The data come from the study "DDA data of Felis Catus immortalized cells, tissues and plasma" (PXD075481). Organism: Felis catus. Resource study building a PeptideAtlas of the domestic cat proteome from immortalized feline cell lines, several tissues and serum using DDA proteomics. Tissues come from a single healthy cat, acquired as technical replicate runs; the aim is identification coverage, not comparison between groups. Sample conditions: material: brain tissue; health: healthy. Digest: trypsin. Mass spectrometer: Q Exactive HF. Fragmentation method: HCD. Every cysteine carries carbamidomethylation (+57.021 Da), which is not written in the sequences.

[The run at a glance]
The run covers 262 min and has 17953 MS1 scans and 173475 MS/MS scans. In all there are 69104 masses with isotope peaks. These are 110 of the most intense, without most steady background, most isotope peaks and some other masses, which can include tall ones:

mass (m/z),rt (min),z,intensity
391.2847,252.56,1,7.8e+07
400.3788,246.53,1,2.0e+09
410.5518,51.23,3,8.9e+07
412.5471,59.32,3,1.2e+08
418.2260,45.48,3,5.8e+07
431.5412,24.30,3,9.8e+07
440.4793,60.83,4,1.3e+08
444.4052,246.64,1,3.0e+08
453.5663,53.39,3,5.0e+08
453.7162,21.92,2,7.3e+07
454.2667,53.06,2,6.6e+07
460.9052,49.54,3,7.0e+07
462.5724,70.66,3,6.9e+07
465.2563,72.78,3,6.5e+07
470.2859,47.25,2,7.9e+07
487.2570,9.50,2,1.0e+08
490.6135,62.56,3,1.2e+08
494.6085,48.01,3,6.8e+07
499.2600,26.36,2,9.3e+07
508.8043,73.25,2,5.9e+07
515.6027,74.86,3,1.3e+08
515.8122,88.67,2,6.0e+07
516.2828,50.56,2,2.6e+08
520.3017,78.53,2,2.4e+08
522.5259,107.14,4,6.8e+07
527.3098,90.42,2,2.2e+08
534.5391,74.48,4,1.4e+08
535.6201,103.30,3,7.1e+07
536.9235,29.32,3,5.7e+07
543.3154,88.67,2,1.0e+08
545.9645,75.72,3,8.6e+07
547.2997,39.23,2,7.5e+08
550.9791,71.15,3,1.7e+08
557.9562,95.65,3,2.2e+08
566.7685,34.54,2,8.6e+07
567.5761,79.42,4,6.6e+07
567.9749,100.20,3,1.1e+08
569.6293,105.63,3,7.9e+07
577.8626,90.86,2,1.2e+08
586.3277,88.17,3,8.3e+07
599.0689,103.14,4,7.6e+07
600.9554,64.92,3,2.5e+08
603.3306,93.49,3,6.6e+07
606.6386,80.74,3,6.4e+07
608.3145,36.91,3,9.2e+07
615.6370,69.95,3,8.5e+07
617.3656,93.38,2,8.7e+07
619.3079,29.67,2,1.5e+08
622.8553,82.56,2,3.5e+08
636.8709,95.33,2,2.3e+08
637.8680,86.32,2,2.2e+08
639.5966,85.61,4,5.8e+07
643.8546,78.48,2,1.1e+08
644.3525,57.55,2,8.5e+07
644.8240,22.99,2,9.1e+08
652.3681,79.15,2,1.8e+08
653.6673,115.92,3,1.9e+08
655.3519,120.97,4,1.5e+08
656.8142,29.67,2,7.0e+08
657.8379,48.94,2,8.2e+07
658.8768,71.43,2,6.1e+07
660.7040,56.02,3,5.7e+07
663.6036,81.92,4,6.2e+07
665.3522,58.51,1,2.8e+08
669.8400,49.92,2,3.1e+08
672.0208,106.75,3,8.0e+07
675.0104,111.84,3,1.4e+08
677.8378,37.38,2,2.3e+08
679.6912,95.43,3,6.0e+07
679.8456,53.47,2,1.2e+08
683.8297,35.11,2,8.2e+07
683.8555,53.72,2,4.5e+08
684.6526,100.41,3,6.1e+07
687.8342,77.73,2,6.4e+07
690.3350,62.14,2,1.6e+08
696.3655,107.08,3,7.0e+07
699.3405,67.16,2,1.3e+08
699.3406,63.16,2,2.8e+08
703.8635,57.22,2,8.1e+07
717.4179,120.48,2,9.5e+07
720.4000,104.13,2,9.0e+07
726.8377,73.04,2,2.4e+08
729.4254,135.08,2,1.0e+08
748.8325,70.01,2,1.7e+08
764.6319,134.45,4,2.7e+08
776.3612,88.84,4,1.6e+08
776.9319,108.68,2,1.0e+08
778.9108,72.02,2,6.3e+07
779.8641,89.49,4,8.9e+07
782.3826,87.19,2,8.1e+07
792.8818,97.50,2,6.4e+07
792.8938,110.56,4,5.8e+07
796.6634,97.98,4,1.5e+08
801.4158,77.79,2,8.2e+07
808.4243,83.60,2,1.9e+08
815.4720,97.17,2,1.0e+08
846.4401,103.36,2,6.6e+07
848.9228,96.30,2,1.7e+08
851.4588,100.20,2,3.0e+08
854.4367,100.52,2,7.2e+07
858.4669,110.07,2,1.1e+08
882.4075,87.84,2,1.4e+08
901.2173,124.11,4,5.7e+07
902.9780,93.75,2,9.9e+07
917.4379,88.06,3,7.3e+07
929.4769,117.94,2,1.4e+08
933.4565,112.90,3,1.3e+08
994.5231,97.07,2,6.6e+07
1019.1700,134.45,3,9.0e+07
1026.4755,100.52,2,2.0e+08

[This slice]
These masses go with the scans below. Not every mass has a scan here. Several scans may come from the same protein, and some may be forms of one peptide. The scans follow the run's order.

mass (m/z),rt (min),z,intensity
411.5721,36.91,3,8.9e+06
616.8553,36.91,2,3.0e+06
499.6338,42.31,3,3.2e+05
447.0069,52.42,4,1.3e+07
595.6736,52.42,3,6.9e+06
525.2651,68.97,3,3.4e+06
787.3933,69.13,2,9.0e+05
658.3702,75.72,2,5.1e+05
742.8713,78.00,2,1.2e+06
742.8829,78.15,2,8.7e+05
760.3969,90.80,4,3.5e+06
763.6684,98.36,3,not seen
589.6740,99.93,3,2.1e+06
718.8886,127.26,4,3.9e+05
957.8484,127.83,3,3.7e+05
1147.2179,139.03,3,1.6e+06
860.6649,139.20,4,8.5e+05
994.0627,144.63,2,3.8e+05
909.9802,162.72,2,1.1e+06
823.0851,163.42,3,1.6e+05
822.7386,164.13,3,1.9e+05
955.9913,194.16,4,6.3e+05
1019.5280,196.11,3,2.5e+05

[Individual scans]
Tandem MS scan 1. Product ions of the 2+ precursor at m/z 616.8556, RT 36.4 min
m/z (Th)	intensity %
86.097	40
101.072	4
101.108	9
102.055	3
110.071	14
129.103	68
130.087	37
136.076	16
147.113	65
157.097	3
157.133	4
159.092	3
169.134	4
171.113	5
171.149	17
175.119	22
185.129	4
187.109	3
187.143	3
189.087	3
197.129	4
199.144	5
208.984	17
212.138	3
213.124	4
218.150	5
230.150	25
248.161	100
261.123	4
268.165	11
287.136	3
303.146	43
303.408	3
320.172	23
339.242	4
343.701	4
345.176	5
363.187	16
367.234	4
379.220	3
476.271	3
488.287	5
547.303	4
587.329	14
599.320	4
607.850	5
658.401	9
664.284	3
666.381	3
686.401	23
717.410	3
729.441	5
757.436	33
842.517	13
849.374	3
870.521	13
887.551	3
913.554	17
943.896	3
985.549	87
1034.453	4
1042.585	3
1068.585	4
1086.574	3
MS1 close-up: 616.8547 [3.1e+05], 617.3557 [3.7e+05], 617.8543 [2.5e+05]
Peak annotations: [(147.113, "y1 +K"), (248.161, "y2 +T"), (363.187, "y3 +D"), (476.271, "y4 +L"), (547.303, "y5 +A"), (717.410, "y7 +AV"), (320.172, "b2 +YR"), (587.329, "b5 +PVA"), (686.401, "b6 +V"), (343.701, "b6 2+"), (757.436, "b7 +A"), (379.220, "b7 2+"), (870.521, "b8 +L"), (985.549, "b9 +D"), (129.103, "y1-H2O"), (130.087, "y1-NH3"), (230.150, "y2-H2O"), (345.176, "y3-H2O"), (303.146, "b2-NH3"), (1068.585, "b10-H2O"), (658.401, "a6"), (729.441, "a7"), (607.850, "prec-H2O 2+"), (157.133, "AL-CO internal"), (169.134, "PV-CO internal"), (171.113, "VA internal"), (185.129, "AL internal"), (197.129, "PV internal"), (268.165, "PVA internal"), (367.234, "PVAV internal"), (86.097, "L/I immonium"), (101.108, "K immonium"), (136.076, "Y immonium")]
Proposed sequence: YRPVAVALDTK
Posterior probability: 99%
Other possibilities: nothing close
From: Pyruvate kinase PKM (PKM, P11979)

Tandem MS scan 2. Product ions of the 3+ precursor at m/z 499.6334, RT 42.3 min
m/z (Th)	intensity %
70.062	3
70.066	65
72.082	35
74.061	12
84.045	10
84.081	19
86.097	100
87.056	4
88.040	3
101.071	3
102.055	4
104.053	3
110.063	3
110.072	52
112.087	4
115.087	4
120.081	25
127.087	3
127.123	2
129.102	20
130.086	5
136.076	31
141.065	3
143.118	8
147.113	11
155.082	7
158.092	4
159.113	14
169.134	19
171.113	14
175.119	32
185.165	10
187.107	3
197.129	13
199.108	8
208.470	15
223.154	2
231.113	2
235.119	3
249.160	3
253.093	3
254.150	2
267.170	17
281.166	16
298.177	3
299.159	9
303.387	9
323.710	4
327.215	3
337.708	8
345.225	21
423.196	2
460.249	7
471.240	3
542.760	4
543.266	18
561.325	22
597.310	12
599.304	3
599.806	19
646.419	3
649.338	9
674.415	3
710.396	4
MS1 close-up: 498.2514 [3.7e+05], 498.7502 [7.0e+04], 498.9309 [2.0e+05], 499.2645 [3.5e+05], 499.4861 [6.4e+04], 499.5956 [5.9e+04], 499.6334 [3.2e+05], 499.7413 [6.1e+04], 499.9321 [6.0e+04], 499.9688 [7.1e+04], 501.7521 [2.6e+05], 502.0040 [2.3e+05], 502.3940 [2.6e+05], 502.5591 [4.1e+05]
Peak annotations: [(175.119, "y1 +R"), (345.225, "y3 +GI"), (460.249, "y4 +D"), (597.310, "y5 +H"), (299.159, "y5 2+"), (710.396, "y6 +I"), (171.113, "b2 +GL"), (327.215, "b3 +R"), (561.325, "b5 +PH"), (281.166, "b5 2+"), (674.415, "b6 +L"), (337.708, "b6 2+"), (158.092, "y1-NH3"), (143.118, "a2"), (646.419, "a6"), (235.119, "PH internal"), (253.093, "HD internal"), (423.196, "IHDG internal"), (70.066, "P immonium"), (86.097, "L/I immonium"), (88.040, "D immonium"), (110.072, "H immonium"), (112.087, "R-NH3 immonium")]
Proposed sequence: GLRPHLLIHDGIR
Posterior probability: 99%
Other possibilities: nothing close
From: Phospholysine phosphohistidine inorganic pyrophosphate phosphatase (LHPP, A0ABI7WPR4)

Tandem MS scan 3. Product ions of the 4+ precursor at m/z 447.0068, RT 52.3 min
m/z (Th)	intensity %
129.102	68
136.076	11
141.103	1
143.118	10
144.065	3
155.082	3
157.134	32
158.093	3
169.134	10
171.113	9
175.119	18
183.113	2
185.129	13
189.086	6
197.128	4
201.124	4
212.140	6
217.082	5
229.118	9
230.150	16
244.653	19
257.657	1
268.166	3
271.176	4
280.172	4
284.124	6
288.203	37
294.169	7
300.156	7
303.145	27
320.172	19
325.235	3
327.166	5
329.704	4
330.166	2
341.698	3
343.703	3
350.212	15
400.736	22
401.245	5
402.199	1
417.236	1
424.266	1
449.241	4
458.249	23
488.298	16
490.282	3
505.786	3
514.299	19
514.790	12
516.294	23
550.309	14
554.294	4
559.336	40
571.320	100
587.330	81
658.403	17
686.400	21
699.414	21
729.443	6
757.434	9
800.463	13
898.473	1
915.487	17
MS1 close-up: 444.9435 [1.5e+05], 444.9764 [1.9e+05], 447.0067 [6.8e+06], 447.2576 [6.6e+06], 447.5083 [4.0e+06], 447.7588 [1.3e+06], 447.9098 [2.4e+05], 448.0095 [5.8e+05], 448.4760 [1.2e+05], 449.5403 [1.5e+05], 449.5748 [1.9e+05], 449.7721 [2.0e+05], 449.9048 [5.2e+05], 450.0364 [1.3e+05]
Compared with scan 1, this peptide measures about 552.30 Da heavier. The peaks in common include scan 1's b2, b5, b6, b6 2+ and b7. Shifted by that mass: that scan's y1 to 699.414 (y6 here), y2 to 800.463 (y7 here), y3 to 915.487 (y8 here).
Peak annotations: [(175.119, "y1 +R"), (288.203, "y2 +I"), (514.299, "y4 +PE"), (571.320, "y5 +G"), (699.414, "y6 +K"), (350.212, "y6 2+"), (800.463, "y7 +T"), (400.736, "y7 2+"), (915.487, "y8 +D"), (458.249, "y8 2+"), (514.790, "y9 2+ +L"), (550.309, "y10 2+ +A"), (320.172, "b2 +YR"), (516.294, "b4 +PV"), (587.330, "b5 +A"), (294.169, "b5 2+"), (686.400, "b6 +V"), (343.703, "b6 2+"), (757.434, "b7 +A"), (158.093, "y1-NH3"), (271.176, "y2-NH3"), (554.294, "y5-NH3"), (341.698, "y6-NH3 2+"), (449.241, "y8-H2O 2+"), (505.786, "y9-H2O 2+"), (303.145, "b2-NH3"), (488.298, "a4"), (559.336, "a5"), (658.403, "a6"), (729.443, "a7"), (143.118, "VA-CO internal"), (155.082, "GP internal"), (157.134, "AL-CO internal"), (169.134, "PV-CO internal"), (171.113, "VA internal"), (185.129, "AL internal"), (189.086, "DT-CO internal"), (197.128, "PV internal"), (201.124, "LD-CO internal"), (212.140, "TK-H2O internal"), (217.082, "DT internal"), (229.118, "LD internal"), (230.150, "TK internal"), (268.166, "PVA internal"), (284.124, "GPE internal"), (300.156, "ALD internal"), (330.166, "LDT internal"), (402.199, "DTKG internal"), (424.266, "RPVA internal"), (136.076, "Y immonium")]
Proposed sequence: YRPVAVALDTKGPEIR
Posterior probability: 99%
Other possibilities: nothing close
From: Pyruvate kinase PKM (PKM, P11979)

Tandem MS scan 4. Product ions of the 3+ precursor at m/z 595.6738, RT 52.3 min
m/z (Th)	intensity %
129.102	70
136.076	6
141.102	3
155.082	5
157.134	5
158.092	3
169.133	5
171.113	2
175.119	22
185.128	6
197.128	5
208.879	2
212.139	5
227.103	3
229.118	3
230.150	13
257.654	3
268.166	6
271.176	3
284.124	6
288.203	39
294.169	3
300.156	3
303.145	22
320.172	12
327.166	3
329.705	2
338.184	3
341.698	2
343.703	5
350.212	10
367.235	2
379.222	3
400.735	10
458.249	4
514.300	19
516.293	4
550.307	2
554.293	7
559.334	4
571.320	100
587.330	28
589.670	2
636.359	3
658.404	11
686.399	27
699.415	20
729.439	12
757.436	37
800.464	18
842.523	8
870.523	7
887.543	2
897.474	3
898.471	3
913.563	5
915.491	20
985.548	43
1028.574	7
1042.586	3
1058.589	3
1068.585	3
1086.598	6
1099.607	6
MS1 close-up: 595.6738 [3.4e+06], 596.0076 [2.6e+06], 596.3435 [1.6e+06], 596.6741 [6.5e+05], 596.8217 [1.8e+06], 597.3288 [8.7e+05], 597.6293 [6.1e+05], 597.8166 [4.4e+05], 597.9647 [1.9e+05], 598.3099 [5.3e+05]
The same neutral mass as scan 3, at another charge and at about the same time. Recurring here: scan 3's y5, y6, y6 2+, y7, y7 2+, y8, y8 2+ and y10 2+.
Peak annotations: [(175.119, "y1 +R"), (288.203, "y2 +I"), (514.300, "y4 +PE"), (257.654, "y4 2+"), (571.320, "y5 +G"), (699.415, "y6 +K"), (350.212, "y6 2+"), (800.464, "y7 +T"), (400.735, "y7 2+"), (915.491, "y8 +D"), (458.249, "y8 2+"), (1028.574, "y9 +L"), (1099.607, "y10 +A"), (550.307, "y10 2+"), (320.172, "b2 +YR"), (516.293, "b4 +PV"), (587.330, "b5 +A"), (294.169, "b5 2+"), (686.399, "b6 +V"), (343.703, "b6 2+"), (757.436, "b7 +A"), (379.222, "b7 2+"), (870.523, "b8 +L"), (985.548, "b9 +D"), (1086.598, "b10 +T"), (636.359, "b12 2+ +KG"), (158.092, "y1-NH3"), (271.176, "y2-NH3"), (554.293, "y5-NH3"), (341.698, "y6-NH3 2+"), (897.474, "y8-H2O"), (898.471, "y8-NH3"), (303.145, "b2-NH3"), (1068.585, "b10-H2O"), (559.334, "a5"), (658.404, "a6"), (729.439, "a7"), (842.523, "a8"), (589.670, "prec-H2O 3+"), (155.082, "GP internal"), (157.134, "AL-CO internal"), (169.133, "PV-CO internal"), (171.113, "VA internal"), (185.128, "AL internal"), (197.128, "PV internal"), (212.139, "TK-H2O internal"), (227.103, "PE internal"), (229.118, "LD internal"), (230.150, "TK internal"), (268.166, "PVA internal"), (284.124, "GPE internal"), (300.156, "ALD internal"), (367.235, "PVAV internal"), (136.076, "Y immonium")]
Proposed sequence: YRPVAVALDTKGPEIR
Posterior probability: 99%
Other possibilities: nothing close
From: Pyruvate kinase PKM (PKM, P11979)

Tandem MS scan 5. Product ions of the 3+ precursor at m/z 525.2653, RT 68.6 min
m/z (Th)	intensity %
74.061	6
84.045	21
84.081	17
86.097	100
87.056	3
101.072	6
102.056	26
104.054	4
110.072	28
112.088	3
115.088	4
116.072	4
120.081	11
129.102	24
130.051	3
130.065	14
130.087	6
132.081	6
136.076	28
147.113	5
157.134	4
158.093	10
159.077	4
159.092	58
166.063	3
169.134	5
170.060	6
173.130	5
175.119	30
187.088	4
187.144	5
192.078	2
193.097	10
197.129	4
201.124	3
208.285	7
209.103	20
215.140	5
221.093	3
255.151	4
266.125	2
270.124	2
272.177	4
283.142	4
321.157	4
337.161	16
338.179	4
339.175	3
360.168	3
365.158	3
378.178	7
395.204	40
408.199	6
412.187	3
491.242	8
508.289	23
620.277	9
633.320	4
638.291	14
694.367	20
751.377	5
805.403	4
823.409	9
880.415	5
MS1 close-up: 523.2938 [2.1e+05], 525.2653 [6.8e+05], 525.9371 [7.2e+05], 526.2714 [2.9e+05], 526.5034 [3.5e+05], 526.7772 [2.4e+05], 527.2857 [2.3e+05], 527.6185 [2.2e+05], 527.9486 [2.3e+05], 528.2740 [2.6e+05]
Peak annotations: [(175.119, "y1 +R"), (338.179, "y2 +Y"), (395.204, "y3 +G"), (508.289, "y4 +L"), (694.367, "y5 +W"), (823.409, "y6 +E"), (209.103, "b2 +AH"), (337.161, "b3 +Q"), (408.199, "b4 +A"), (638.291, "b6 +TE"), (751.377, "b7 +I"), (880.415, "b8 +E"), (158.093, "y1-NH3"), (321.157, "y2-NH3"), (378.178, "y3-NH3"), (339.175, "y5-NH3 2+"), (805.403, "y6-H2O"), (620.277, "b6-H2O"), (193.097, "GY-CO internal"), (221.093, "GY internal"), (266.125, "HQ internal"), (74.061, "T immonium"), (84.045, "E-H2O immonium"), (86.097, "L/I immonium"), (101.072, "Q immonium"), (102.056, "E immonium"), (110.072, "H immonium"), (112.088, "R-NH3 immonium"), (136.076, "Y immonium"), (159.092, "W immonium")]
Proposed sequence: AHQATEIEWLGYR
Posterior probability: 99%
Other possibilities: nothing close
From: Ermin (CYTIP, A0ABI7Y5G6)

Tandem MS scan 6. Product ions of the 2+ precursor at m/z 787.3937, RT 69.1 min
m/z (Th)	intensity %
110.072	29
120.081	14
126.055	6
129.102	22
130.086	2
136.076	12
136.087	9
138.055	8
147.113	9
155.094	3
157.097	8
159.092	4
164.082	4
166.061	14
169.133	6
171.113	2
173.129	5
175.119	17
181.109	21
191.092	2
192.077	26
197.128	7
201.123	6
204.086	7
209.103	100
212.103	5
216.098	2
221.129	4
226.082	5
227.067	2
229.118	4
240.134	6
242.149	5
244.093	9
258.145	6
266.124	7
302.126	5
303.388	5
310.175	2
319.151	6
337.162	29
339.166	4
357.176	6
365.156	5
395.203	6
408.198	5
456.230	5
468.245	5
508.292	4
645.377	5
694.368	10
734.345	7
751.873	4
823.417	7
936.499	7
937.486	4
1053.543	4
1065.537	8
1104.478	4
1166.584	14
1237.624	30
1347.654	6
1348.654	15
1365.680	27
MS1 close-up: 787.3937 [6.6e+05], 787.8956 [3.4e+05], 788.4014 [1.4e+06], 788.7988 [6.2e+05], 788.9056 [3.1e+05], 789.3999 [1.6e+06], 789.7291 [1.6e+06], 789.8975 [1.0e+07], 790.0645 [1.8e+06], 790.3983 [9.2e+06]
The same neutral mass as scan 5, at another charge and at about the same time. The peaks in common include that scan's b2, b3, b4, y1, y3, y4, y5 and y6.
Peak annotations: [(175.119, "y1 +R"), (395.203, "y3 +GY"), (508.292, "y4 +L"), (694.368, "y5 +W"), (823.417, "y6 +E"), (936.499, "y7 +I"), (1065.537, "y8 +E"), (1166.584, "y9 +T"), (1237.624, "y10 +A"), (1365.680, "y11 +Q"), (751.873, "y12 2+ +H"), (209.103, "b2 +AH"), (337.162, "b3 +Q"), (408.198, "b4 +A"), (1348.654, "y11-NH3"), (191.092, "b2-H2O"), (319.151, "b3-H2O"), (734.345, "b7-NH3"), (181.109, "a2"), (171.113, "LG internal"), (266.124, "HQ internal"), (110.072, "H immonium"), (136.076, "Y immonium"), (159.092, "W immonium")]
Proposed sequence: AHQATEIEWLGYR
Posterior probability: 99%
Other possibilities: nothing close
From: Ermin (CYTIP, A0ABI7Y5G6)

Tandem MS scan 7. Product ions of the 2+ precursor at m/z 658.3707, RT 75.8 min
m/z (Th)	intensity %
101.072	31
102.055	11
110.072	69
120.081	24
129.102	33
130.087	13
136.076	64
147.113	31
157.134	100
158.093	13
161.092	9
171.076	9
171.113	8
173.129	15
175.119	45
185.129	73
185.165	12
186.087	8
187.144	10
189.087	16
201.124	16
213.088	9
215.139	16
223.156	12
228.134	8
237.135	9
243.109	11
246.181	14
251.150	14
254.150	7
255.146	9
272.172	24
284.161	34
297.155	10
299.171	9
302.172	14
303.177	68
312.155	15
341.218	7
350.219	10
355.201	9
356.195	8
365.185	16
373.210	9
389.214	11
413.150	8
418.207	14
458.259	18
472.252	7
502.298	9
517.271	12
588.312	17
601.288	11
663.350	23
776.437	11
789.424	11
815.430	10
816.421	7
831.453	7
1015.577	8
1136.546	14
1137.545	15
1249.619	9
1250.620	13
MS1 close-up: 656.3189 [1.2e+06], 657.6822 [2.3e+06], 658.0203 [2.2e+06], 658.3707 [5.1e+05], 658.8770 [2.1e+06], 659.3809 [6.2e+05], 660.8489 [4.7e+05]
Peak annotations: [(147.113, "y1 +K"), (365.185, "y3 +SM"), (663.350, "y6 +GQI"), (776.437, "y7 +I"), (185.129, "b2 +LA"), (129.102, "y1-H2O"), (130.087, "y1-NH3"), (157.134, "a2"), (299.171, "ALN internal"), (356.195, "LNQ internal"), (101.072, "Q immonium")]
Proposed sequence: LALNQIGQISMK
Posterior probability: 90%
Other possibilities: nothing close
From: Ribosome-recycling factor, mitochondrial (MRRF, A0ABI7X879)
Likely also present: LASTLVHLGEYQAAVDGAR (3+, m/z 657.68): y1 175.119, y3 303.177, b4 373.210, y4 418.207, y5 517.271, y6 588.312, y12 1249.619

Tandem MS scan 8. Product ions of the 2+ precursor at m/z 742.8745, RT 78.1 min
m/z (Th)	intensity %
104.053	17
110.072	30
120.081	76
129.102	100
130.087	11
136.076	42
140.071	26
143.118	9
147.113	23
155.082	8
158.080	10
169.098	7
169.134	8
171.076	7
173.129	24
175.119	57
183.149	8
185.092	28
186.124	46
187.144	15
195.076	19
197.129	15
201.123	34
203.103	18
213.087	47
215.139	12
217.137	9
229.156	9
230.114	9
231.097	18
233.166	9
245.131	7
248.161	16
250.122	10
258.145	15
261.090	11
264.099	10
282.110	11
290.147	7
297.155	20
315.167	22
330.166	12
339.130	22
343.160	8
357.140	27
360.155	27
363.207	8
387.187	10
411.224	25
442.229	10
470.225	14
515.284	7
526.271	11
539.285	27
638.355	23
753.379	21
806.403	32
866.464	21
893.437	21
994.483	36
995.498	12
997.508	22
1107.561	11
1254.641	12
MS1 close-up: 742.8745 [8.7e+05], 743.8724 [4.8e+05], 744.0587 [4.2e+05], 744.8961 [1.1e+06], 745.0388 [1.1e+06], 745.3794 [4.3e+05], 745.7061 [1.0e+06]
Peak annotations: [(147.113, "y1 +K"), (248.161, "y2 +T"), (411.224, "y3 +Y"), (539.285, "y5 +GA"), (638.355, "y6 +V"), (753.379, "y7 +D"), (866.464, "y8 +L"), (997.508, "y9 +M"), (1254.641, "y12 +SGL"), (231.097, "b2 +ET"), (129.102, "y1-H2O"), (130.087, "y1-NH3"), (213.087, "b2-H2O"), (357.140, "b4-H2O"), (470.225, "b5-H2O"), (203.103, "a2"), (258.145, "SGL internal"), (343.160, "DVGA internal"), (104.053, "M immonium"), (136.076, "Y immonium")]
Proposed sequence: ETSGLMLDVGAYTK
Posterior probability: 99%
Other possibilities: nothing close
From: Phospholysine phosphohistidine inorganic pyrophosphate phosphatase (LHPP, A0ABI7WPR4)

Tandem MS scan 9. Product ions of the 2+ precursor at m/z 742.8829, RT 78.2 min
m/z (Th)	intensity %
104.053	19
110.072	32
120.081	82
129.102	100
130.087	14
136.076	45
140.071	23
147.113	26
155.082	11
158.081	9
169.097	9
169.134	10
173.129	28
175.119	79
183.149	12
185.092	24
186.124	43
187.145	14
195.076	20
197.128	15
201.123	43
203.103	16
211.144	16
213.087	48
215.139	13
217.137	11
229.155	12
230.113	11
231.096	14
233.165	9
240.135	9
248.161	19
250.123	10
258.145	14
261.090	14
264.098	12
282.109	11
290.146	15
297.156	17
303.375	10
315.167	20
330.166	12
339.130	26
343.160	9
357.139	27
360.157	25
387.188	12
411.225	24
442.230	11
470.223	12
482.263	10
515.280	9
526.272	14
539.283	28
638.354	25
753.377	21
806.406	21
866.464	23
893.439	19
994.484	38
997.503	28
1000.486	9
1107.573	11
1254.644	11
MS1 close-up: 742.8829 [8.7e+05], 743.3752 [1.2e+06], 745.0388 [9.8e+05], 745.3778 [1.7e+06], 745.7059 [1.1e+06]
The same precursor as scan 8 and at about the same time. The peaks in common include that scan's y2, y3, y5, y6, y7, y8, y9 and y12.
Peak annotations: [(147.113, "y1 +K"), (248.161, "y2 +T"), (411.225, "y3 +Y"), (482.263, "y4 +A"), (539.283, "y5 +G"), (638.354, "y6 +V"), (753.377, "y7 +D"), (866.464, "y8 +L"), (997.503, "y9 +M"), (1254.644, "y12 +SGL"), (231.096, "b2 +ET"), (129.102, "y1-H2O"), (130.087, "y1-NH3"), (213.087, "b2-H2O"), (357.139, "b4-H2O"), (470.223, "b5-H2O"), (203.103, "a2"), (240.135, "SGL-H2O internal"), (258.145, "SGL internal"), (343.160, "DVGA internal"), (360.157, "MLD internal"), (104.053, "M immonium"), (136.076, "Y immonium")]
Proposed sequence: ETSGLMLDVGAYTK
Posterior probability: 99%
Other possibilities: nothing close
From: Phospholysine phosphohistidine inorganic pyrophosphate phosphatase (LHPP, A0ABI7WPR4)

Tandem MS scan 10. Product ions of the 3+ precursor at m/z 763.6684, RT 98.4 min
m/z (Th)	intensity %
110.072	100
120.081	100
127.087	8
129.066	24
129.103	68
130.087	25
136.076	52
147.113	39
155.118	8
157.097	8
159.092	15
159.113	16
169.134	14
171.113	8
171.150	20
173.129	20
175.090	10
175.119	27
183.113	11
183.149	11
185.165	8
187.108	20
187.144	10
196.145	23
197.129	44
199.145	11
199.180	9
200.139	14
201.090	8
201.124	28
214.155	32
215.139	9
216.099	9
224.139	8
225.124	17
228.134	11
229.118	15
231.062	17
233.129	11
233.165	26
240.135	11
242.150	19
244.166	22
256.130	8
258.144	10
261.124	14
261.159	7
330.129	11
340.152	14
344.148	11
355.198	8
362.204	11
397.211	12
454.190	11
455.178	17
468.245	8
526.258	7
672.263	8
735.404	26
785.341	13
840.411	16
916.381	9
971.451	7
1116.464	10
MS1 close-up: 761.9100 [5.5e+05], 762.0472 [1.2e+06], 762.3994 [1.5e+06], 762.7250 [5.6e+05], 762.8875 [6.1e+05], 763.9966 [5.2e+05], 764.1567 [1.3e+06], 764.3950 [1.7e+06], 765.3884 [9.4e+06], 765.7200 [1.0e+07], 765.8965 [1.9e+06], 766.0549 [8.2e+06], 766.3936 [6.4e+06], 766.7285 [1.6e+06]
Peak annotations: [(147.113, "y1 +K"), (397.211, "y3 +SY"), (468.245, "y4 +A"), (840.411, "y8"), (971.451, "y9 +M"), (672.263, "b7"), (785.341, "b8 +L"), (916.381, "b9 +M"), (1116.464, "b11 +EA"), (129.103, "y1-H2O"), (130.087, "y1-NH3"), (110.072, "H immonium"), (136.076, "Y immonium")]
Proposed sequence: GSSHSTDLMEAMAMGSVEASYK
Posterior probability: 90%
Other possibilities: nothing close
From: Pyruvate kinase PKM (PKM, P11979)

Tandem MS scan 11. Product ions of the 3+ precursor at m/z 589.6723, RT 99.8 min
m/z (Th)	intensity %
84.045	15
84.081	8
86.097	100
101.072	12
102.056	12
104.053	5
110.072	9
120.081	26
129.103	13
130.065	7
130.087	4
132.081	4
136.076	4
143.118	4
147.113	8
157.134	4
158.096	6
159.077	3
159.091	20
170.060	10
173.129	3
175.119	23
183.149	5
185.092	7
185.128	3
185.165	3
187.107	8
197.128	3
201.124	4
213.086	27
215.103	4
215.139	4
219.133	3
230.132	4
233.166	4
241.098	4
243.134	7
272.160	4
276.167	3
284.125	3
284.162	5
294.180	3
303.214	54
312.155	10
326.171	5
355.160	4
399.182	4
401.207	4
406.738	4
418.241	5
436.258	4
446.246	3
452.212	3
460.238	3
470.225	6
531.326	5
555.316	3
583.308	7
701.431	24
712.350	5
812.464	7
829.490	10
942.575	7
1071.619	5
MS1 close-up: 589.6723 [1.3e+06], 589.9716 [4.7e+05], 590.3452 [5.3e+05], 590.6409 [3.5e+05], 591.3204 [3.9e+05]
Peak annotations: [(175.119, "y1 +R"), (303.214, "y2 +K"), (418.241, "y3 +D"), (531.326, "y4 +I"), (701.431, "y6 +GL"), (829.490, "y7 +Q"), (942.575, "y8 +L"), (1071.619, "y9 +E"), (326.171, "b3 +LPD"), (583.308, "b6 +VSA"), (812.464, "y7-NH3"), (406.738, "y7-NH3 2+"), (183.149, "a2"), (555.316, "a6"), (157.134, "AL-CO internal"), (159.077, "SA internal"), (185.092, "PD-CO internal"), (185.128, "AL internal"), (187.107, "VS internal"), (213.086, "PD internal"), (215.103, "DV internal"), (215.139, "LE-CO internal"), (243.134, "LE internal"), (272.160, "SAL internal"), (312.155, "PDV internal"), (470.225, "PDVSA internal"), (84.045, "E-H2O immonium"), (84.081, "K-NH3 immonium"), (86.097, "L/I immonium"), (101.072, "Q immonium"), (102.056, "E immonium")]
Proposed sequence: LPDVSALELQGLIDKR
Posterior probability: 99%
Other possibilities: nothing close
From: Vitamin D-binding protein (GC, A0ABI7XRM3)

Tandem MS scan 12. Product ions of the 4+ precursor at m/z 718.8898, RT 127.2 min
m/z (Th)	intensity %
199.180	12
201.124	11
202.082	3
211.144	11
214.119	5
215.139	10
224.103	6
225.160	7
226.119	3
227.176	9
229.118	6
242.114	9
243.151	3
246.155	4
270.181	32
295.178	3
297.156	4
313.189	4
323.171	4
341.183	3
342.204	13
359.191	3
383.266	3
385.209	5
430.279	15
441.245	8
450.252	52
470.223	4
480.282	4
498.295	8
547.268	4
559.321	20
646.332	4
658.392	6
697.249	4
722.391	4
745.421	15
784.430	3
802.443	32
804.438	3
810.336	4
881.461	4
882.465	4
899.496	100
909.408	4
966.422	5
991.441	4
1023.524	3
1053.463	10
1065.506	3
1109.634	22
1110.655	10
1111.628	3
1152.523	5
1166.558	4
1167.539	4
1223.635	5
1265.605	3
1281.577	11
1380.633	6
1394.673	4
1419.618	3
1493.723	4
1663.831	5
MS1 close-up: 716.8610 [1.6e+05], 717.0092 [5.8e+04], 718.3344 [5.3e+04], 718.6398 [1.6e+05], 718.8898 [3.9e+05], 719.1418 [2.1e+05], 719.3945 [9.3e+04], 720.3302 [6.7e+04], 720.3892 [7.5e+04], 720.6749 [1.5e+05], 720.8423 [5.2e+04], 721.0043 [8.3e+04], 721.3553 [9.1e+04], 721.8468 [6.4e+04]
Peak annotations: [(246.155, "y2 +AR"), (430.279, "y4 +AL"), (559.321, "y5 +E"), (658.392, "y6 +V"), (745.421, "y7 +S"), (802.443, "y8 +G"), (899.496, "y9 +P"), (450.252, "y9 2+"), (1109.634, "y11 +PI"), (270.181, "b3 +GVL"), (383.266, "b4 +L"), (498.295, "b5 +D"), (1663.831, "b18"), (784.430, "y8-H2O"), (882.465, "y9-NH3"), (441.245, "y9-H2O 2+"), (480.282, "b5-H2O"), (199.180, "LL-CO internal"), (201.124, "IS internal"), (211.144, "PI internal"), (214.119, "GGV internal"), (224.103, "PGS-H2O internal"), (227.176, "LL internal"), (229.118, "LD internal"), (242.114, "PGS internal"), (341.183, "PGSV internal"), (342.204, "LLD internal"), (385.209, "EALA internal"), (470.223, "PGSVE internal")]
Proposed sequence: GVLLDISGVLHDSGEGGGVPIPGSVEALAR selected as M+1
Posterior probability: 90%
Other possibilities: nothing close
From: Phospholysine phosphohistidine inorganic pyrophosphate phosphatase (LHPP, A0ABI7WPR4)

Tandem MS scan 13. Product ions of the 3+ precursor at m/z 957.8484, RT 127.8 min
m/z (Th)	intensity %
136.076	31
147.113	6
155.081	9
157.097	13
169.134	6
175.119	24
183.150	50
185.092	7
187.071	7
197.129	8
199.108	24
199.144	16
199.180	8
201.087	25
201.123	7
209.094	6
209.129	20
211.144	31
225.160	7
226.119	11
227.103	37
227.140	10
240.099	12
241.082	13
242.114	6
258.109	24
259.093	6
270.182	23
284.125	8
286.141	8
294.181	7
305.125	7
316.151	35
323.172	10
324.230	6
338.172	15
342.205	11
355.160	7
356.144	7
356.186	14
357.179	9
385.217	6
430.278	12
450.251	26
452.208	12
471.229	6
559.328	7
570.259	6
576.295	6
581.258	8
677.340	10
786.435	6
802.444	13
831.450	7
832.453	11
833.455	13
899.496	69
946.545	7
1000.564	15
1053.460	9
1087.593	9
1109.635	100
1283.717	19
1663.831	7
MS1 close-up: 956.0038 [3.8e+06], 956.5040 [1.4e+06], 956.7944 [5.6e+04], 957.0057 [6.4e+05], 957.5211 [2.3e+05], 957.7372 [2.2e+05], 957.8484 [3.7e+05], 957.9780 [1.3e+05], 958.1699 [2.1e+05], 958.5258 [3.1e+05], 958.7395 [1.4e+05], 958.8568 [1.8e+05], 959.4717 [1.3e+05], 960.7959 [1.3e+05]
Peak annotations: [(175.119, "y1 +R"), (430.278, "y4 +ALA"), (802.444, "y8"), (899.496, "y9 +P"), (450.251, "y9 2+"), (1109.635, "y11 +PI"), (157.097, "b2 +GV"), (270.182, "b3 +L"), (1663.831, "b18"), (242.114, "PGS internal"), (316.151, "DIS internal"), (342.205, "LLD internal")]
Proposed sequence: GVLLDISGVLHDSGEGGGVPIPGSVEALAR
Posterior probability: 90%
Other possibilities: nothing close
From: Phospholysine phosphohistidine inorganic pyrophosphate phosphatase (LHPP, A0ABI7WPR4)

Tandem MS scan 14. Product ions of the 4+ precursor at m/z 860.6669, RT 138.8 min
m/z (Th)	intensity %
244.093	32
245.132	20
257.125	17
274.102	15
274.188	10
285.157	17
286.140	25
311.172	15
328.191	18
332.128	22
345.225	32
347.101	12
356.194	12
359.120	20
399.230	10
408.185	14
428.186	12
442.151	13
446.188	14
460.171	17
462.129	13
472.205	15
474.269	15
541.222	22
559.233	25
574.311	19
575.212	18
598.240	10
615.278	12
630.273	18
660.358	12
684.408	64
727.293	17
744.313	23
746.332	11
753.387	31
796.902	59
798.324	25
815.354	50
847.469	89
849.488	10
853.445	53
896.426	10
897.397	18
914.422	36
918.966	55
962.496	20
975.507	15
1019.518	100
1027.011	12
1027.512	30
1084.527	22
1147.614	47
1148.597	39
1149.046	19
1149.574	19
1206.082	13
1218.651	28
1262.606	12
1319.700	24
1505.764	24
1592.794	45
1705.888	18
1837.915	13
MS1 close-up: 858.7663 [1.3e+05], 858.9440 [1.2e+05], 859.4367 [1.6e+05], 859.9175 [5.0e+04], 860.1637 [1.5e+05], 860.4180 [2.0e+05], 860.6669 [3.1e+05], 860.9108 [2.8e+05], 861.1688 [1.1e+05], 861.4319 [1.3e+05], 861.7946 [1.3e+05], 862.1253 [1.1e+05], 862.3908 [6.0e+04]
Peak annotations: [(274.188, "y2 +VR"), (345.225, "y3 +A"), (474.269, "y4 +E"), (684.408, "y6 +PL"), (847.469, "y7 +Y"), (962.496, "y8 +D"), (1019.518, "y9 +G"), (1147.614, "y10 +K"), (574.311, "y10 2+"), (1218.651, "y11 +A"), (1319.700, "y12 +T"), (660.358, "y12 2+"), (1505.764, "y14 +GE"), (753.387, "y14 2+"), (1592.794, "y15 +S"), (796.902, "y15 2+"), (1705.888, "y16 +L"), (853.445, "y16 2+"), (274.102, "b3 +EGS"), (559.233, "b6 +DVA"), (744.313, "b8 +NA"), (541.222, "b6-H2O"), (727.293, "b8-NH3"), (244.093, "DGA internal"), (257.125, "ANA internal"), (285.157, "VAN internal"), (286.140, "DVA internal"), (347.101, "ADC internal"), (356.194, "VANA internal"), (359.120, "DGAD internal")]
Proposed sequence: EGSDVANAVLDGADCIM[+15.9949]LSGETAKGDYPLEAVR
Posterior probability: 95%
Other possibilities: nothing close
From: Pyruvate kinase PKM (PKM, P11979)

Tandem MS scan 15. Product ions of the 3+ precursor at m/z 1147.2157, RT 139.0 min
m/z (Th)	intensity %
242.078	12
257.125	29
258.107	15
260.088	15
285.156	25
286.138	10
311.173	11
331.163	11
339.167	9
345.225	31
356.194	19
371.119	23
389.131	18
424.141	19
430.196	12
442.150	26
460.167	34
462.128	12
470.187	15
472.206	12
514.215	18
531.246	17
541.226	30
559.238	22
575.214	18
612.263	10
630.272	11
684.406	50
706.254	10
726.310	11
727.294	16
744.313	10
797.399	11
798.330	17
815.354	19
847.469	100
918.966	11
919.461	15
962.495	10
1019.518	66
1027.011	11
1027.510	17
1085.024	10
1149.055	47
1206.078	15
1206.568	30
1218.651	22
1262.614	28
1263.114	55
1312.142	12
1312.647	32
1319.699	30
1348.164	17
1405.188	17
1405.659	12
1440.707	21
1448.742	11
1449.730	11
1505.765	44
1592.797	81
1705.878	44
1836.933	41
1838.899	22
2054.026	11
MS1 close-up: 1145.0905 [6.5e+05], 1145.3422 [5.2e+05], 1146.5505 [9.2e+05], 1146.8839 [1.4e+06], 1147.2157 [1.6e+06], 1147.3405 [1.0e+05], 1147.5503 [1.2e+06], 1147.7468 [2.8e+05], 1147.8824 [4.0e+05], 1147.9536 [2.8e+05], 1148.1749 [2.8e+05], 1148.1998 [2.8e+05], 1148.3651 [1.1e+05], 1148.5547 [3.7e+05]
The same neutral mass as scan 14, in a different charge state and at about the same time. The peaks in common include scan 14's y7, y8, y9, y11, y12, y14, y15 and y16.
Peak annotations: [(345.225, "y3 +AVR"), (684.406, "y6 +PLE"), (847.469, "y7 +Y"), (962.495, "y8 +D"), (1019.518, "y9 +G"), (1218.651, "y11 +AK"), (1319.699, "y12 +T"), (1448.742, "y13 +E"), (1505.765, "y14 +G"), (1592.797, "y15 +S"), (1705.878, "y16 +L"), (389.131, "b4"), (559.238, "b6 +VA"), (744.313, "b8 +NA"), (371.119, "b4-H2O"), (470.187, "b5-H2O"), (541.226, "b6-H2O"), (726.310, "b8-H2O"), (727.294, "b8-NH3"), (531.246, "a6"), (242.078, "GSD-H2O internal"), (257.125, "ANA internal"), (260.088, "GSD internal"), (285.156, "VAN internal"), (286.138, "DVA internal"), (356.194, "VANA internal")]
Proposed sequence: EGSDVANAVLDGADCIM[+15.9949]LSGETAKGDYPLEAVR
Posterior probability: 80%
Other possibilities: EGSDVAANVLDGADCIM[+15.9949]LSGETAKGDYPLEAVR [10%]
From: Pyruvate kinase PKM (PKM, P11979), if the peptide is right

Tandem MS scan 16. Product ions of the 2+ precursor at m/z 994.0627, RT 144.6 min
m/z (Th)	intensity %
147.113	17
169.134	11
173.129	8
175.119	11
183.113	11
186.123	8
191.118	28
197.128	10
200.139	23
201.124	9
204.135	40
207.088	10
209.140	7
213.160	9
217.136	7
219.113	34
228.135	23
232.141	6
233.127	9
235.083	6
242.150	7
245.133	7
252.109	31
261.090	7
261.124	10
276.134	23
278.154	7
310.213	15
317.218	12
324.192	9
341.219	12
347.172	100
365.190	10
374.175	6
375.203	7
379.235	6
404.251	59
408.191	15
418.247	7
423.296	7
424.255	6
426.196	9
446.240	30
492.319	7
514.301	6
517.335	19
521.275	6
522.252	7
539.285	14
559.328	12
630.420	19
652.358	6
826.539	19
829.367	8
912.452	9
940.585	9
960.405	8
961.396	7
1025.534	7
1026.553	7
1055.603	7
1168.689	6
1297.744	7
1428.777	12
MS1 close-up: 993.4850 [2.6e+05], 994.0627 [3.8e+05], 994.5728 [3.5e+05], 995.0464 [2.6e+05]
Peak annotations: [(147.113, "y1 +K"), (204.135, "y2 +G"), (317.218, "y3 +L"), (404.251, "y4 +S"), (517.335, "y5 +I"), (630.420, "y6 +L"), (826.539, "y8 +PV"), (940.585, "y9 +N"), (1055.603, "y10 +D"), (1168.689, "y11 +L"), (1297.744, "y12 +E"), (1428.777, "y13 +M"), (219.113, "b2 +AF"), (347.172, "b3 +Q"), (446.240, "b4 +V"), (559.328, "b5 +L"), (186.123, "y2-H2O"), (191.118, "a2"), (418.247, "a4"), (169.134, "PV-CO internal"), (173.129, "IS-CO internal"), (183.113, "IS-H2O internal"), (197.128, "PV internal"), (200.139, "QV-CO internal"), (201.124, "IS internal"), (213.160, "VL internal"), (217.136, "LM-CO internal"), (228.135, "QV internal"), (245.133, "LM internal"), (261.090, "ME internal"), (276.134, "FQ internal"), (310.213, "PVL internal"), (341.219, "QVL internal"), (374.175, "LME internal"), (375.203, "FQV internal"), (423.296, "PVLI internal"), (424.255, "NPVL internal"), (426.196, "DNPV internal")]
Proposed sequence: AFQVLMELDNPVLISLGK
Posterior probability: 99%
Other possibilities: nothing close
From: Phospholysine phosphohistidine inorganic pyrophosphate phosphatase (LHPP, A0ABI7WPR4)

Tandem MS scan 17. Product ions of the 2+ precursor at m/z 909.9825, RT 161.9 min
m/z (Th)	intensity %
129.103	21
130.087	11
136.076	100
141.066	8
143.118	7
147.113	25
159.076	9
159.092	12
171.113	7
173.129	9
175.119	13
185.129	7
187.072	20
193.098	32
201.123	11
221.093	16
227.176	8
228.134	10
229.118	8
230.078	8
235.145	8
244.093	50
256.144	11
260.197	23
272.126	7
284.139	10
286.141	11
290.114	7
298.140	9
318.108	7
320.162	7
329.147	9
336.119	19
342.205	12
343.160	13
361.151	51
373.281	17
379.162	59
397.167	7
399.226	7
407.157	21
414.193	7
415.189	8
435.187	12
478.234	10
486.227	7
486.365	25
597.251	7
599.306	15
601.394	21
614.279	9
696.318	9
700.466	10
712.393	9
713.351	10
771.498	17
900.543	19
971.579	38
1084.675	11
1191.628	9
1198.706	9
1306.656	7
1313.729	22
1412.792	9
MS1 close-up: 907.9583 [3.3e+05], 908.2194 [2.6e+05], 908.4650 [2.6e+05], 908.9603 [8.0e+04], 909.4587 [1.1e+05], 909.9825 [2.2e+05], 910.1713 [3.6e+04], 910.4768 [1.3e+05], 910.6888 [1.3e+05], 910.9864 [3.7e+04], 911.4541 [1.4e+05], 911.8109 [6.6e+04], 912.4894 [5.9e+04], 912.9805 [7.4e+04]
Peak annotations: [(147.113, "y1 +K"), (260.197, "y2 +L"), (373.281, "y3 +L"), (486.365, "y4 +L"), (601.394, "y5 +D"), (700.466, "y6 +V"), (771.498, "y7 +A"), (900.543, "y8 +E"), (971.579, "y9 +A"), (1198.706, "y11 +NL"), (1313.729, "y12 +D"), (1412.792, "y13 +V"), (187.072, "b2 +AD"), (244.093, "b3 +G"), (407.157, "b4 +Y"), (129.103, "y1-H2O"), (130.087, "y1-NH3"), (159.076, "a2"), (379.162, "a4"), (143.118, "AV-CO internal"), (171.113, "AV internal"), (185.129, "LA internal"), (193.098, "GY-CO internal"), (201.123, "DL-CO internal"), (221.093, "GY internal"), (227.176, "LL internal"), (228.134, "NL internal"), (229.118, "DL internal"), (230.078, "DN internal"), (272.126, "AEA internal"), (286.141, "AVD internal"), (320.162, "GYV internal"), (329.147, "VDN internal"), (336.119, "DGY internal"), (342.205, "DLL internal"), (343.160, "DNL internal"), (399.226, "AVDL internal"), (435.187, "DGYV internal"), (136.076, "Y immonium")]
Proposed sequence: ADGYVDNLAEAVDLLLK
Posterior probability: 99%
Other possibilities: nothing close
From: Phospholysine phosphohistidine inorganic pyrophosphate phosphatase (LHPP, A0ABI7WPR4)

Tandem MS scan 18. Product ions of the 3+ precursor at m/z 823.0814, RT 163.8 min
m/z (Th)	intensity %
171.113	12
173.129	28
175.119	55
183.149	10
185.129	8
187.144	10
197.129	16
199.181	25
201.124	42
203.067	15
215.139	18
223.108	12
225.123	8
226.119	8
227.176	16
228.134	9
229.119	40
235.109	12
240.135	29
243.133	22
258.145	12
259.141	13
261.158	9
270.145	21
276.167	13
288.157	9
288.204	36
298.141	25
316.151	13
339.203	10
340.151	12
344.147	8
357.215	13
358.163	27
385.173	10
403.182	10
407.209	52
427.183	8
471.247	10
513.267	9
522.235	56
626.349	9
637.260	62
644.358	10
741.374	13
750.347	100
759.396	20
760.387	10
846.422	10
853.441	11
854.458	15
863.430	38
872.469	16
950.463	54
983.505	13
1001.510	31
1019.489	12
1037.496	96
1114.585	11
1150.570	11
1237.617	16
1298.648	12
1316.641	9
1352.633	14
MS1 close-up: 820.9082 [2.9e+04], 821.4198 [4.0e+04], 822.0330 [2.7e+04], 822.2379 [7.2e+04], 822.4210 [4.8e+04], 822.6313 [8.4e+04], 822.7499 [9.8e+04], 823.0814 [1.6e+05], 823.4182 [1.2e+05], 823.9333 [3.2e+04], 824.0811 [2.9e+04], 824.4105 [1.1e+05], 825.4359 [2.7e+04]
Peak annotations: [(175.119, "y1 +R"), (276.167, "y2 +T"), (407.209, "y3 +M"), (522.235, "y4 +D"), (637.260, "y5 +D"), (750.347, "y6 +L"), (863.430, "y7 +L"), (950.463, "y8 +S"), (1037.496, "y9 +S"), (1150.570, "y10 +L"), (1237.617, "y11 +S"), (1352.633, "y12 +D"), (258.145, "b2 +EK"), (357.215, "b3 +V"), (644.358, "b6 +SSI"), (759.396, "b7 +D"), (872.469, "b8 +L"), (1001.510, "b9 +E"), (1114.585, "b10 +I"), (1316.641, "b12 +DS"), (259.141, "y2-NH3"), (1019.489, "y9-H2O"), (240.135, "b2-H2O"), (339.203, "b3-H2O"), (513.267, "b5-H2O"), (626.349, "b6-H2O"), (741.374, "b7-H2O"), (854.458, "b8-H2O"), (983.505, "b9-H2O"), (1298.648, "b12-H2O"), (173.129, "SI-CO internal"), (199.181, "LL-CO internal"), (201.124, "SI internal"), (203.067, "DS internal"), (215.139, "LE-CO internal"), (225.123, "LE-H2O internal"), (227.176, "LL internal"), (229.119, "ID internal"), (243.133, "LE internal"), (270.145, "SSI-H2O internal"), (288.157, "SSI internal"), (298.141, "SID-H2O internal"), (316.151, "SID internal"), (340.151, "DLE-H2O internal"), (344.147, "LDD internal"), (358.163, "DLE internal"), (403.182, "SSID internal"), (471.247, "IDLE internal")]
Proposed sequence: EKVSSIDLEIDSLSSLLDDMTR selected as M+1
Posterior probability: 99%
Other possibilities: nothing close
From: Zyxin (ZYX, A0ABI7YCF8)

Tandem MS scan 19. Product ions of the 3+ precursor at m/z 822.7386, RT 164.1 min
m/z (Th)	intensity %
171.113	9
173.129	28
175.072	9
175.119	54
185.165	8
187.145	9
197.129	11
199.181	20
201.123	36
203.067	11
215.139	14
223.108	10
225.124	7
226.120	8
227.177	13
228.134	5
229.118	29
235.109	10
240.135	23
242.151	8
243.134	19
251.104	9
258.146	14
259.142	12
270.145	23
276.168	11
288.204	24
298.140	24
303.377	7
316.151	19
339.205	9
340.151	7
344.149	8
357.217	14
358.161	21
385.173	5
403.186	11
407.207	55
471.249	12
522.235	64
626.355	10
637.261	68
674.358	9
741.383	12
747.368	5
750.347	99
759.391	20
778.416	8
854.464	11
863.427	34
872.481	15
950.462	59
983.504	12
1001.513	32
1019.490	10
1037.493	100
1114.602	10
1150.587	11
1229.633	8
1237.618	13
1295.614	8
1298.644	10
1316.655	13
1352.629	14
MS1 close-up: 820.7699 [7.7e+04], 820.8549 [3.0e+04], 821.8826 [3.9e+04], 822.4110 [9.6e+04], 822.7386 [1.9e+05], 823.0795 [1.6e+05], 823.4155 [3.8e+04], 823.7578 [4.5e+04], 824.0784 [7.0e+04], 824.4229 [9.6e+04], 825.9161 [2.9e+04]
Peak annotations: [(175.119, "y1 +R"), (276.168, "y2 +T"), (407.207, "y3 +M"), (522.235, "y4 +D"), (637.261, "y5 +D"), (750.347, "y6 +L"), (863.427, "y7 +L"), (950.462, "y8 +S"), (1037.493, "y9 +S"), (1150.587, "y10 +L"), (1237.618, "y11 +S"), (1352.629, "y12 +D"), (258.146, "b2 +EK"), (357.217, "b3 +V"), (759.391, "b7"), (872.481, "b8 +L"), (1001.513, "b9 +E"), (1114.602, "b10 +I"), (1229.633, "b11 +D"), (1316.655, "b12 +S"), (259.142, "y2-NH3"), (1019.490, "y9-H2O"), (240.135, "b2-H2O"), (339.205, "b3-H2O"), (626.355, "b6-H2O"), (741.383, "b7-H2O"), (854.464, "b8-H2O"), (983.504, "b9-H2O"), (1298.644, "b12-H2O"), (173.129, "SI-CO internal"), (175.072, "SS internal"), (199.181, "LL-CO internal"), (201.123, "SI internal"), (203.067, "DS internal"), (215.139, "LE-CO internal"), (225.124, "LE-H2O internal"), (227.177, "LL internal"), (229.118, "ID internal"), (243.134, "LE internal"), (298.140, "SID-H2O internal"), (316.151, "SID internal"), (340.151, "DLE-H2O internal"), (358.161, "DLE internal"), (403.186, "SSID internal"), (471.249, "IDLE internal")]
Proposed sequence: EKVSSIDLEIDSLSSLLDDMTR
Posterior probability: 99%
Other possibilities: nothing close
From: Zyxin (ZYX, A0ABI7YCF8)

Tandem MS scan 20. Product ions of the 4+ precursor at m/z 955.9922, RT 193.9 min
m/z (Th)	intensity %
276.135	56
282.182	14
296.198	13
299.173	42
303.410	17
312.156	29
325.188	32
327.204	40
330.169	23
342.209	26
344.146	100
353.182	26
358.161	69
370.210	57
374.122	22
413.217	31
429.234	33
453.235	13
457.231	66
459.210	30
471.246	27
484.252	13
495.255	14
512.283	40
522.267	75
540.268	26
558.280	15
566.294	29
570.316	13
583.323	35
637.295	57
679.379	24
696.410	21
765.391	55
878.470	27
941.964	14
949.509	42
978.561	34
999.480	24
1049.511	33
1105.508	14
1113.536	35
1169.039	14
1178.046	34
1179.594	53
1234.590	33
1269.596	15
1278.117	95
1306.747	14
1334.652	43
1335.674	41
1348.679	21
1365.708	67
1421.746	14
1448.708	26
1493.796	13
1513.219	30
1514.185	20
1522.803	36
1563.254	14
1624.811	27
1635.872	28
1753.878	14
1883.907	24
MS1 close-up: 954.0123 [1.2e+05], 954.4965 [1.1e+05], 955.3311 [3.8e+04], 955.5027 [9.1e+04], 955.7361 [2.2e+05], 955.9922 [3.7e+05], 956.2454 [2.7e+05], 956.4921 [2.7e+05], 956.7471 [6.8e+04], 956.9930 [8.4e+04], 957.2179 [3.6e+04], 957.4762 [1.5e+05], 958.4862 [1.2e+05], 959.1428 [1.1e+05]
Peak annotations: [(522.267, "y4"), (637.295, "y5 +D"), (765.391, "y6 +K"), (878.470, "y7 +L"), (949.509, "y8 +A"), (1179.594, "y10 +TE"), (1365.708, "y12 +SV"), (1493.796, "y13 +K"), (1753.878, "y15 +EM"), (941.964, "y16 2+ +E"), (999.480, "y17 2+ +D"), (1113.536, "y19 2+ +EV"), (1178.046, "y20 2+ +E"), (1234.590, "y21 2+ +L"), (1278.117, "y22 2+ +S"), (1334.652, "y23 2+ +I"), (1448.708, "y25 2+ +DI"), (1513.219, "y26 2+ +E"), (327.204, "b3 +VNL"), (512.283, "b5 +NA"), (583.323, "b6 +A"), (696.410, "b7 +L"), (1348.679, "y12-NH3"), (1169.039, "y20-H2O 2+"), (1269.596, "y22-NH3 2+"), (495.255, "b5-NH3"), (566.294, "b6-NH3"), (679.379, "b7-NH3"), (299.173, "LNA internal"), (344.146, "VED internal"), (358.161, "EDI internal"), (370.210, "LNAA internal"), (374.122, "DEE internal"), (413.217, "NLNA internal"), (429.234, "DIIS internal"), (457.231, "LVED internal"), (459.210, "SLEE internal"), (471.246, "EDII internal")]
Proposed sequence: VNLNAALVEDIISLEEVDEEMKSVTEALKDNFNK selected as M+1
Posterior probability: 99%
Other possibilities: nothing close
From: Ribosome-recycling factor, mitochondrial (MRRF, A0ABI7X879)

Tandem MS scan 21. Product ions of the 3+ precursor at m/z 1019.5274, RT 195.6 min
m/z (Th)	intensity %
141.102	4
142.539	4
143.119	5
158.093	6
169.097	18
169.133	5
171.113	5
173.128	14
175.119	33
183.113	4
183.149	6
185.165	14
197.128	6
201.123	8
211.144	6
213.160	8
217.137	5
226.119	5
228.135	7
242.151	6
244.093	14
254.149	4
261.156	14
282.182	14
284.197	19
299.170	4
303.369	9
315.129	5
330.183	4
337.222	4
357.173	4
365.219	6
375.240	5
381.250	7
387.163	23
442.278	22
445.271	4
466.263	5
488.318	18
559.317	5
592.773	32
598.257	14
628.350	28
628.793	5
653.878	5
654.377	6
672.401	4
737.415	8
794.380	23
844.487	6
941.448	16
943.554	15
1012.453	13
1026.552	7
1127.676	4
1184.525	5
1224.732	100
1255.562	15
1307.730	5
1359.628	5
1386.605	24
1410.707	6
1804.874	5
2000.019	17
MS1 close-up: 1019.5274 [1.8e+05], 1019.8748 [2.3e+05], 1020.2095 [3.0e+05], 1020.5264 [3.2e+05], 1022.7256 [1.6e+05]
Peak annotations: [(175.119, "y1 +R"), (375.240, "y3 +SL"), (488.318, "y4 +L"), (844.487, "y7 +LQD"), (943.554, "y8 +V"), (1127.676, "y10 +AI"), (1224.732, "y11 +P"), (387.163, "b3 +RDD"), (598.257, "b5 +PN"), (794.380, "b7 +PV"), (941.448, "b8 +F"), (1184.525, "b10 +NE"), (592.773, "b10 2+"), (1255.562, "b11 +A"), (1386.605, "b12 +M"), (158.093, "y1-NH3"), (653.878, "y12-NH3 2+"), (141.102, "PA-CO internal"), (169.097, "PA internal"), (169.133, "PV-CO internal"), (173.128, "LS-CO internal"), (183.113, "LS-H2O internal"), (185.165, "IV-CO internal"), (197.128, "PV internal"), (201.123, "LS internal"), (213.160, "IV internal"), (242.151, "LQ internal"), (244.093, "NE internal"), (282.182, "PAI internal"), (284.197, "AIV internal"), (315.129, "NEA internal"), (381.250, "VPAI internal"), (654.377, "y12-NH3 2+ isotope")]
Proposed sequence: RDDPNPVFNEAMIFSVPAIVLQDLSLR
Posterior probability: 99%
Other possibilities: nothing close
From: C2 domain-containing protein (SYT12, A0ABI7Z7X8)

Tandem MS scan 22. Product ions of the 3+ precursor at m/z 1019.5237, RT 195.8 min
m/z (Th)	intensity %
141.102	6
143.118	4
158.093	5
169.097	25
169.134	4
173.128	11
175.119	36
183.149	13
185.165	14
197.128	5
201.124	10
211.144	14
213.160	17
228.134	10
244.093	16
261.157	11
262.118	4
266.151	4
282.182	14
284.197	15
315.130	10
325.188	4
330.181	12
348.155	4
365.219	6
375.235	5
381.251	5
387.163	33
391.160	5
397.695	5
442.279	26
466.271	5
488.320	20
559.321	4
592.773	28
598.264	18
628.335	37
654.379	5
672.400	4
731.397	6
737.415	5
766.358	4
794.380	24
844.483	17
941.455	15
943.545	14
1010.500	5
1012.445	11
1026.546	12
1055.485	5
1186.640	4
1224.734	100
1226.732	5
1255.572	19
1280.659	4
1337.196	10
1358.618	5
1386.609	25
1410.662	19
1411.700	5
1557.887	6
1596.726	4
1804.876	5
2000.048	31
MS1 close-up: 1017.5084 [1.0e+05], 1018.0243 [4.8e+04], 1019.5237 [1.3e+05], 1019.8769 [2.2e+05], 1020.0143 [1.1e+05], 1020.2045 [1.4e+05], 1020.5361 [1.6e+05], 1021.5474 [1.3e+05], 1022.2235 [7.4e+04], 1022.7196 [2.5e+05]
Same precursor as scan 21 and at about the same time. Recurring here: scan 21's b11, b12, y1, y3, y4, y7, y8 and y11.
Peak annotations: [(175.119, "y1 +R"), (375.235, "y3 +SL"), (488.320, "y4 +L"), (731.397, "y6 +QD"), (844.483, "y7 +L"), (943.545, "y8 +V"), (1224.734, "y11 +PAI"), (1557.887, "y14 +FSV"), (387.163, "b3 +RDD"), (598.264, "b5 +PN"), (348.155, "b6 2+ +P"), (794.380, "b7 +V"), (397.695, "b7 2+"), (941.455, "b8 +F"), (1055.485, "b9 +N"), (592.773, "b10 2+ +E"), (1255.572, "b11 +A"), (1386.609, "b12 +M"), (158.093, "y1-NH3"), (1358.618, "a12"), (141.102, "PA-CO internal"), (169.097, "PA internal"), (169.134, "PV-CO internal"), (173.128, "LS-CO internal"), (185.165, "IV-CO internal"), (197.128, "PV internal"), (201.124, "LS internal"), (213.160, "IV internal"), (244.093, "NE internal"), (262.118, "FN internal"), (282.182, "PAI internal"), (284.197, "AIV internal"), (315.130, "NEA internal"), (381.251, "VPAI internal"), (391.160, "FNE internal")]
Proposed sequence: RDDPNPVFNEAMIFSVPAIVLQDLSLR
Posterior probability: 99%
Other possibilities: nothing close
From: C2 domain-containing protein (SYT12, A0ABI7Z7X8)

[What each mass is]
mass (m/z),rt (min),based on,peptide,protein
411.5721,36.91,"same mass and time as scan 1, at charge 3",YRPVAVALDTK,PKM
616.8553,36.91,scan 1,YRPVAVALDTK,PKM
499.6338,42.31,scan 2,GLRPHLLIHDGIR,LHPP
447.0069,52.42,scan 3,YRPVAVALDTKGPEIR,PKM
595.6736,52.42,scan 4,YRPVAVALDTKGPEIR,PKM
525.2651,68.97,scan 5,AHQATEIEWLGYR,CYTIP
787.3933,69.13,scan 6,AHQATEIEWLGYR,CYTIP
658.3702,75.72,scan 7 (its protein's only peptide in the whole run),LALNQIGQISMK,MRRF (rests on one peptide)
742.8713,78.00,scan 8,ETSGLMLDVGAYTK,LHPP
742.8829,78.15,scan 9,ETSGLMLDVGAYTK,LHPP
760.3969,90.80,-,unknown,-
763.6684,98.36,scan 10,GSSHSTDLMEAMAMGSVEASYK,PKM
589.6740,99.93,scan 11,LPDVSALELQGLIDKR,Vitamin D-binding protein (A0ABI7XRM3)
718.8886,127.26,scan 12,GVLLDISGVLHDSGEGGGVPIPGSVEALAR selected as M+1,LHPP
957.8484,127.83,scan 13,GVLLDISGVLHDSGEGGGVPIPGSVEALAR,LHPP
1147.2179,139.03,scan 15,EGSDVANAVLDGADCIM[+15.9949]LSGETAKGDYPLEAVR (uncertain),"PKM, if the peptide is right"
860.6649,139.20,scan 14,EGSDVANAVLDGADCIM[+15.9949]LSGETAKGDYPLEAVR,PKM
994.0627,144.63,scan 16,AFQVLMELDNPVLISLGK,LHPP
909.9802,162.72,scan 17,ADGYVDNLAEAVDLLLK,LHPP
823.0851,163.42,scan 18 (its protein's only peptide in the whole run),EKVSSIDLEIDSLSSLLDDMTR selected as M+1,ZYX (rests on one peptide)
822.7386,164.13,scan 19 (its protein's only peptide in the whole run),EKVSSIDLEIDSLSSLLDDMTR,ZYX (rests on one peptide)
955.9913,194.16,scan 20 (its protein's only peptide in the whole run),VNLNAALVEDIISLEEVDEEMKSVTEALKDNFNK selected as M+1,MRRF (rests on one peptide)
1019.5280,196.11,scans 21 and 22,RDDPNPVFNEAMIFSVPAIVLQDLSLR,SYT12

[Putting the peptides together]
- Scans 1, 3, 4, 10 and 14: 4 peptides of Pyruvate kinase PKM (PKM, P11979). These scans cover residues 105-120, 344-376 and 401-422 of its 531 residues. Scan 15 may belong here too.
- Scans 2, 8, 9, 12, 13, 16 and 17: 5 peptides of Phospholysine phosphohistidine inorganic pyrophosphate phosphatase (LHPP, A0ABI7WPR4). These scans cover residues 13-42, 95-107, 138-155, 161-174 and 264-280 of its 284 residues.
- Scans 7 and 20: 2 peptides of Ribosome-recycling factor, mitochondrial (MRRF, A0ABI7X879). These scans cover residues 149-182 and 205-216 of its 339 residues.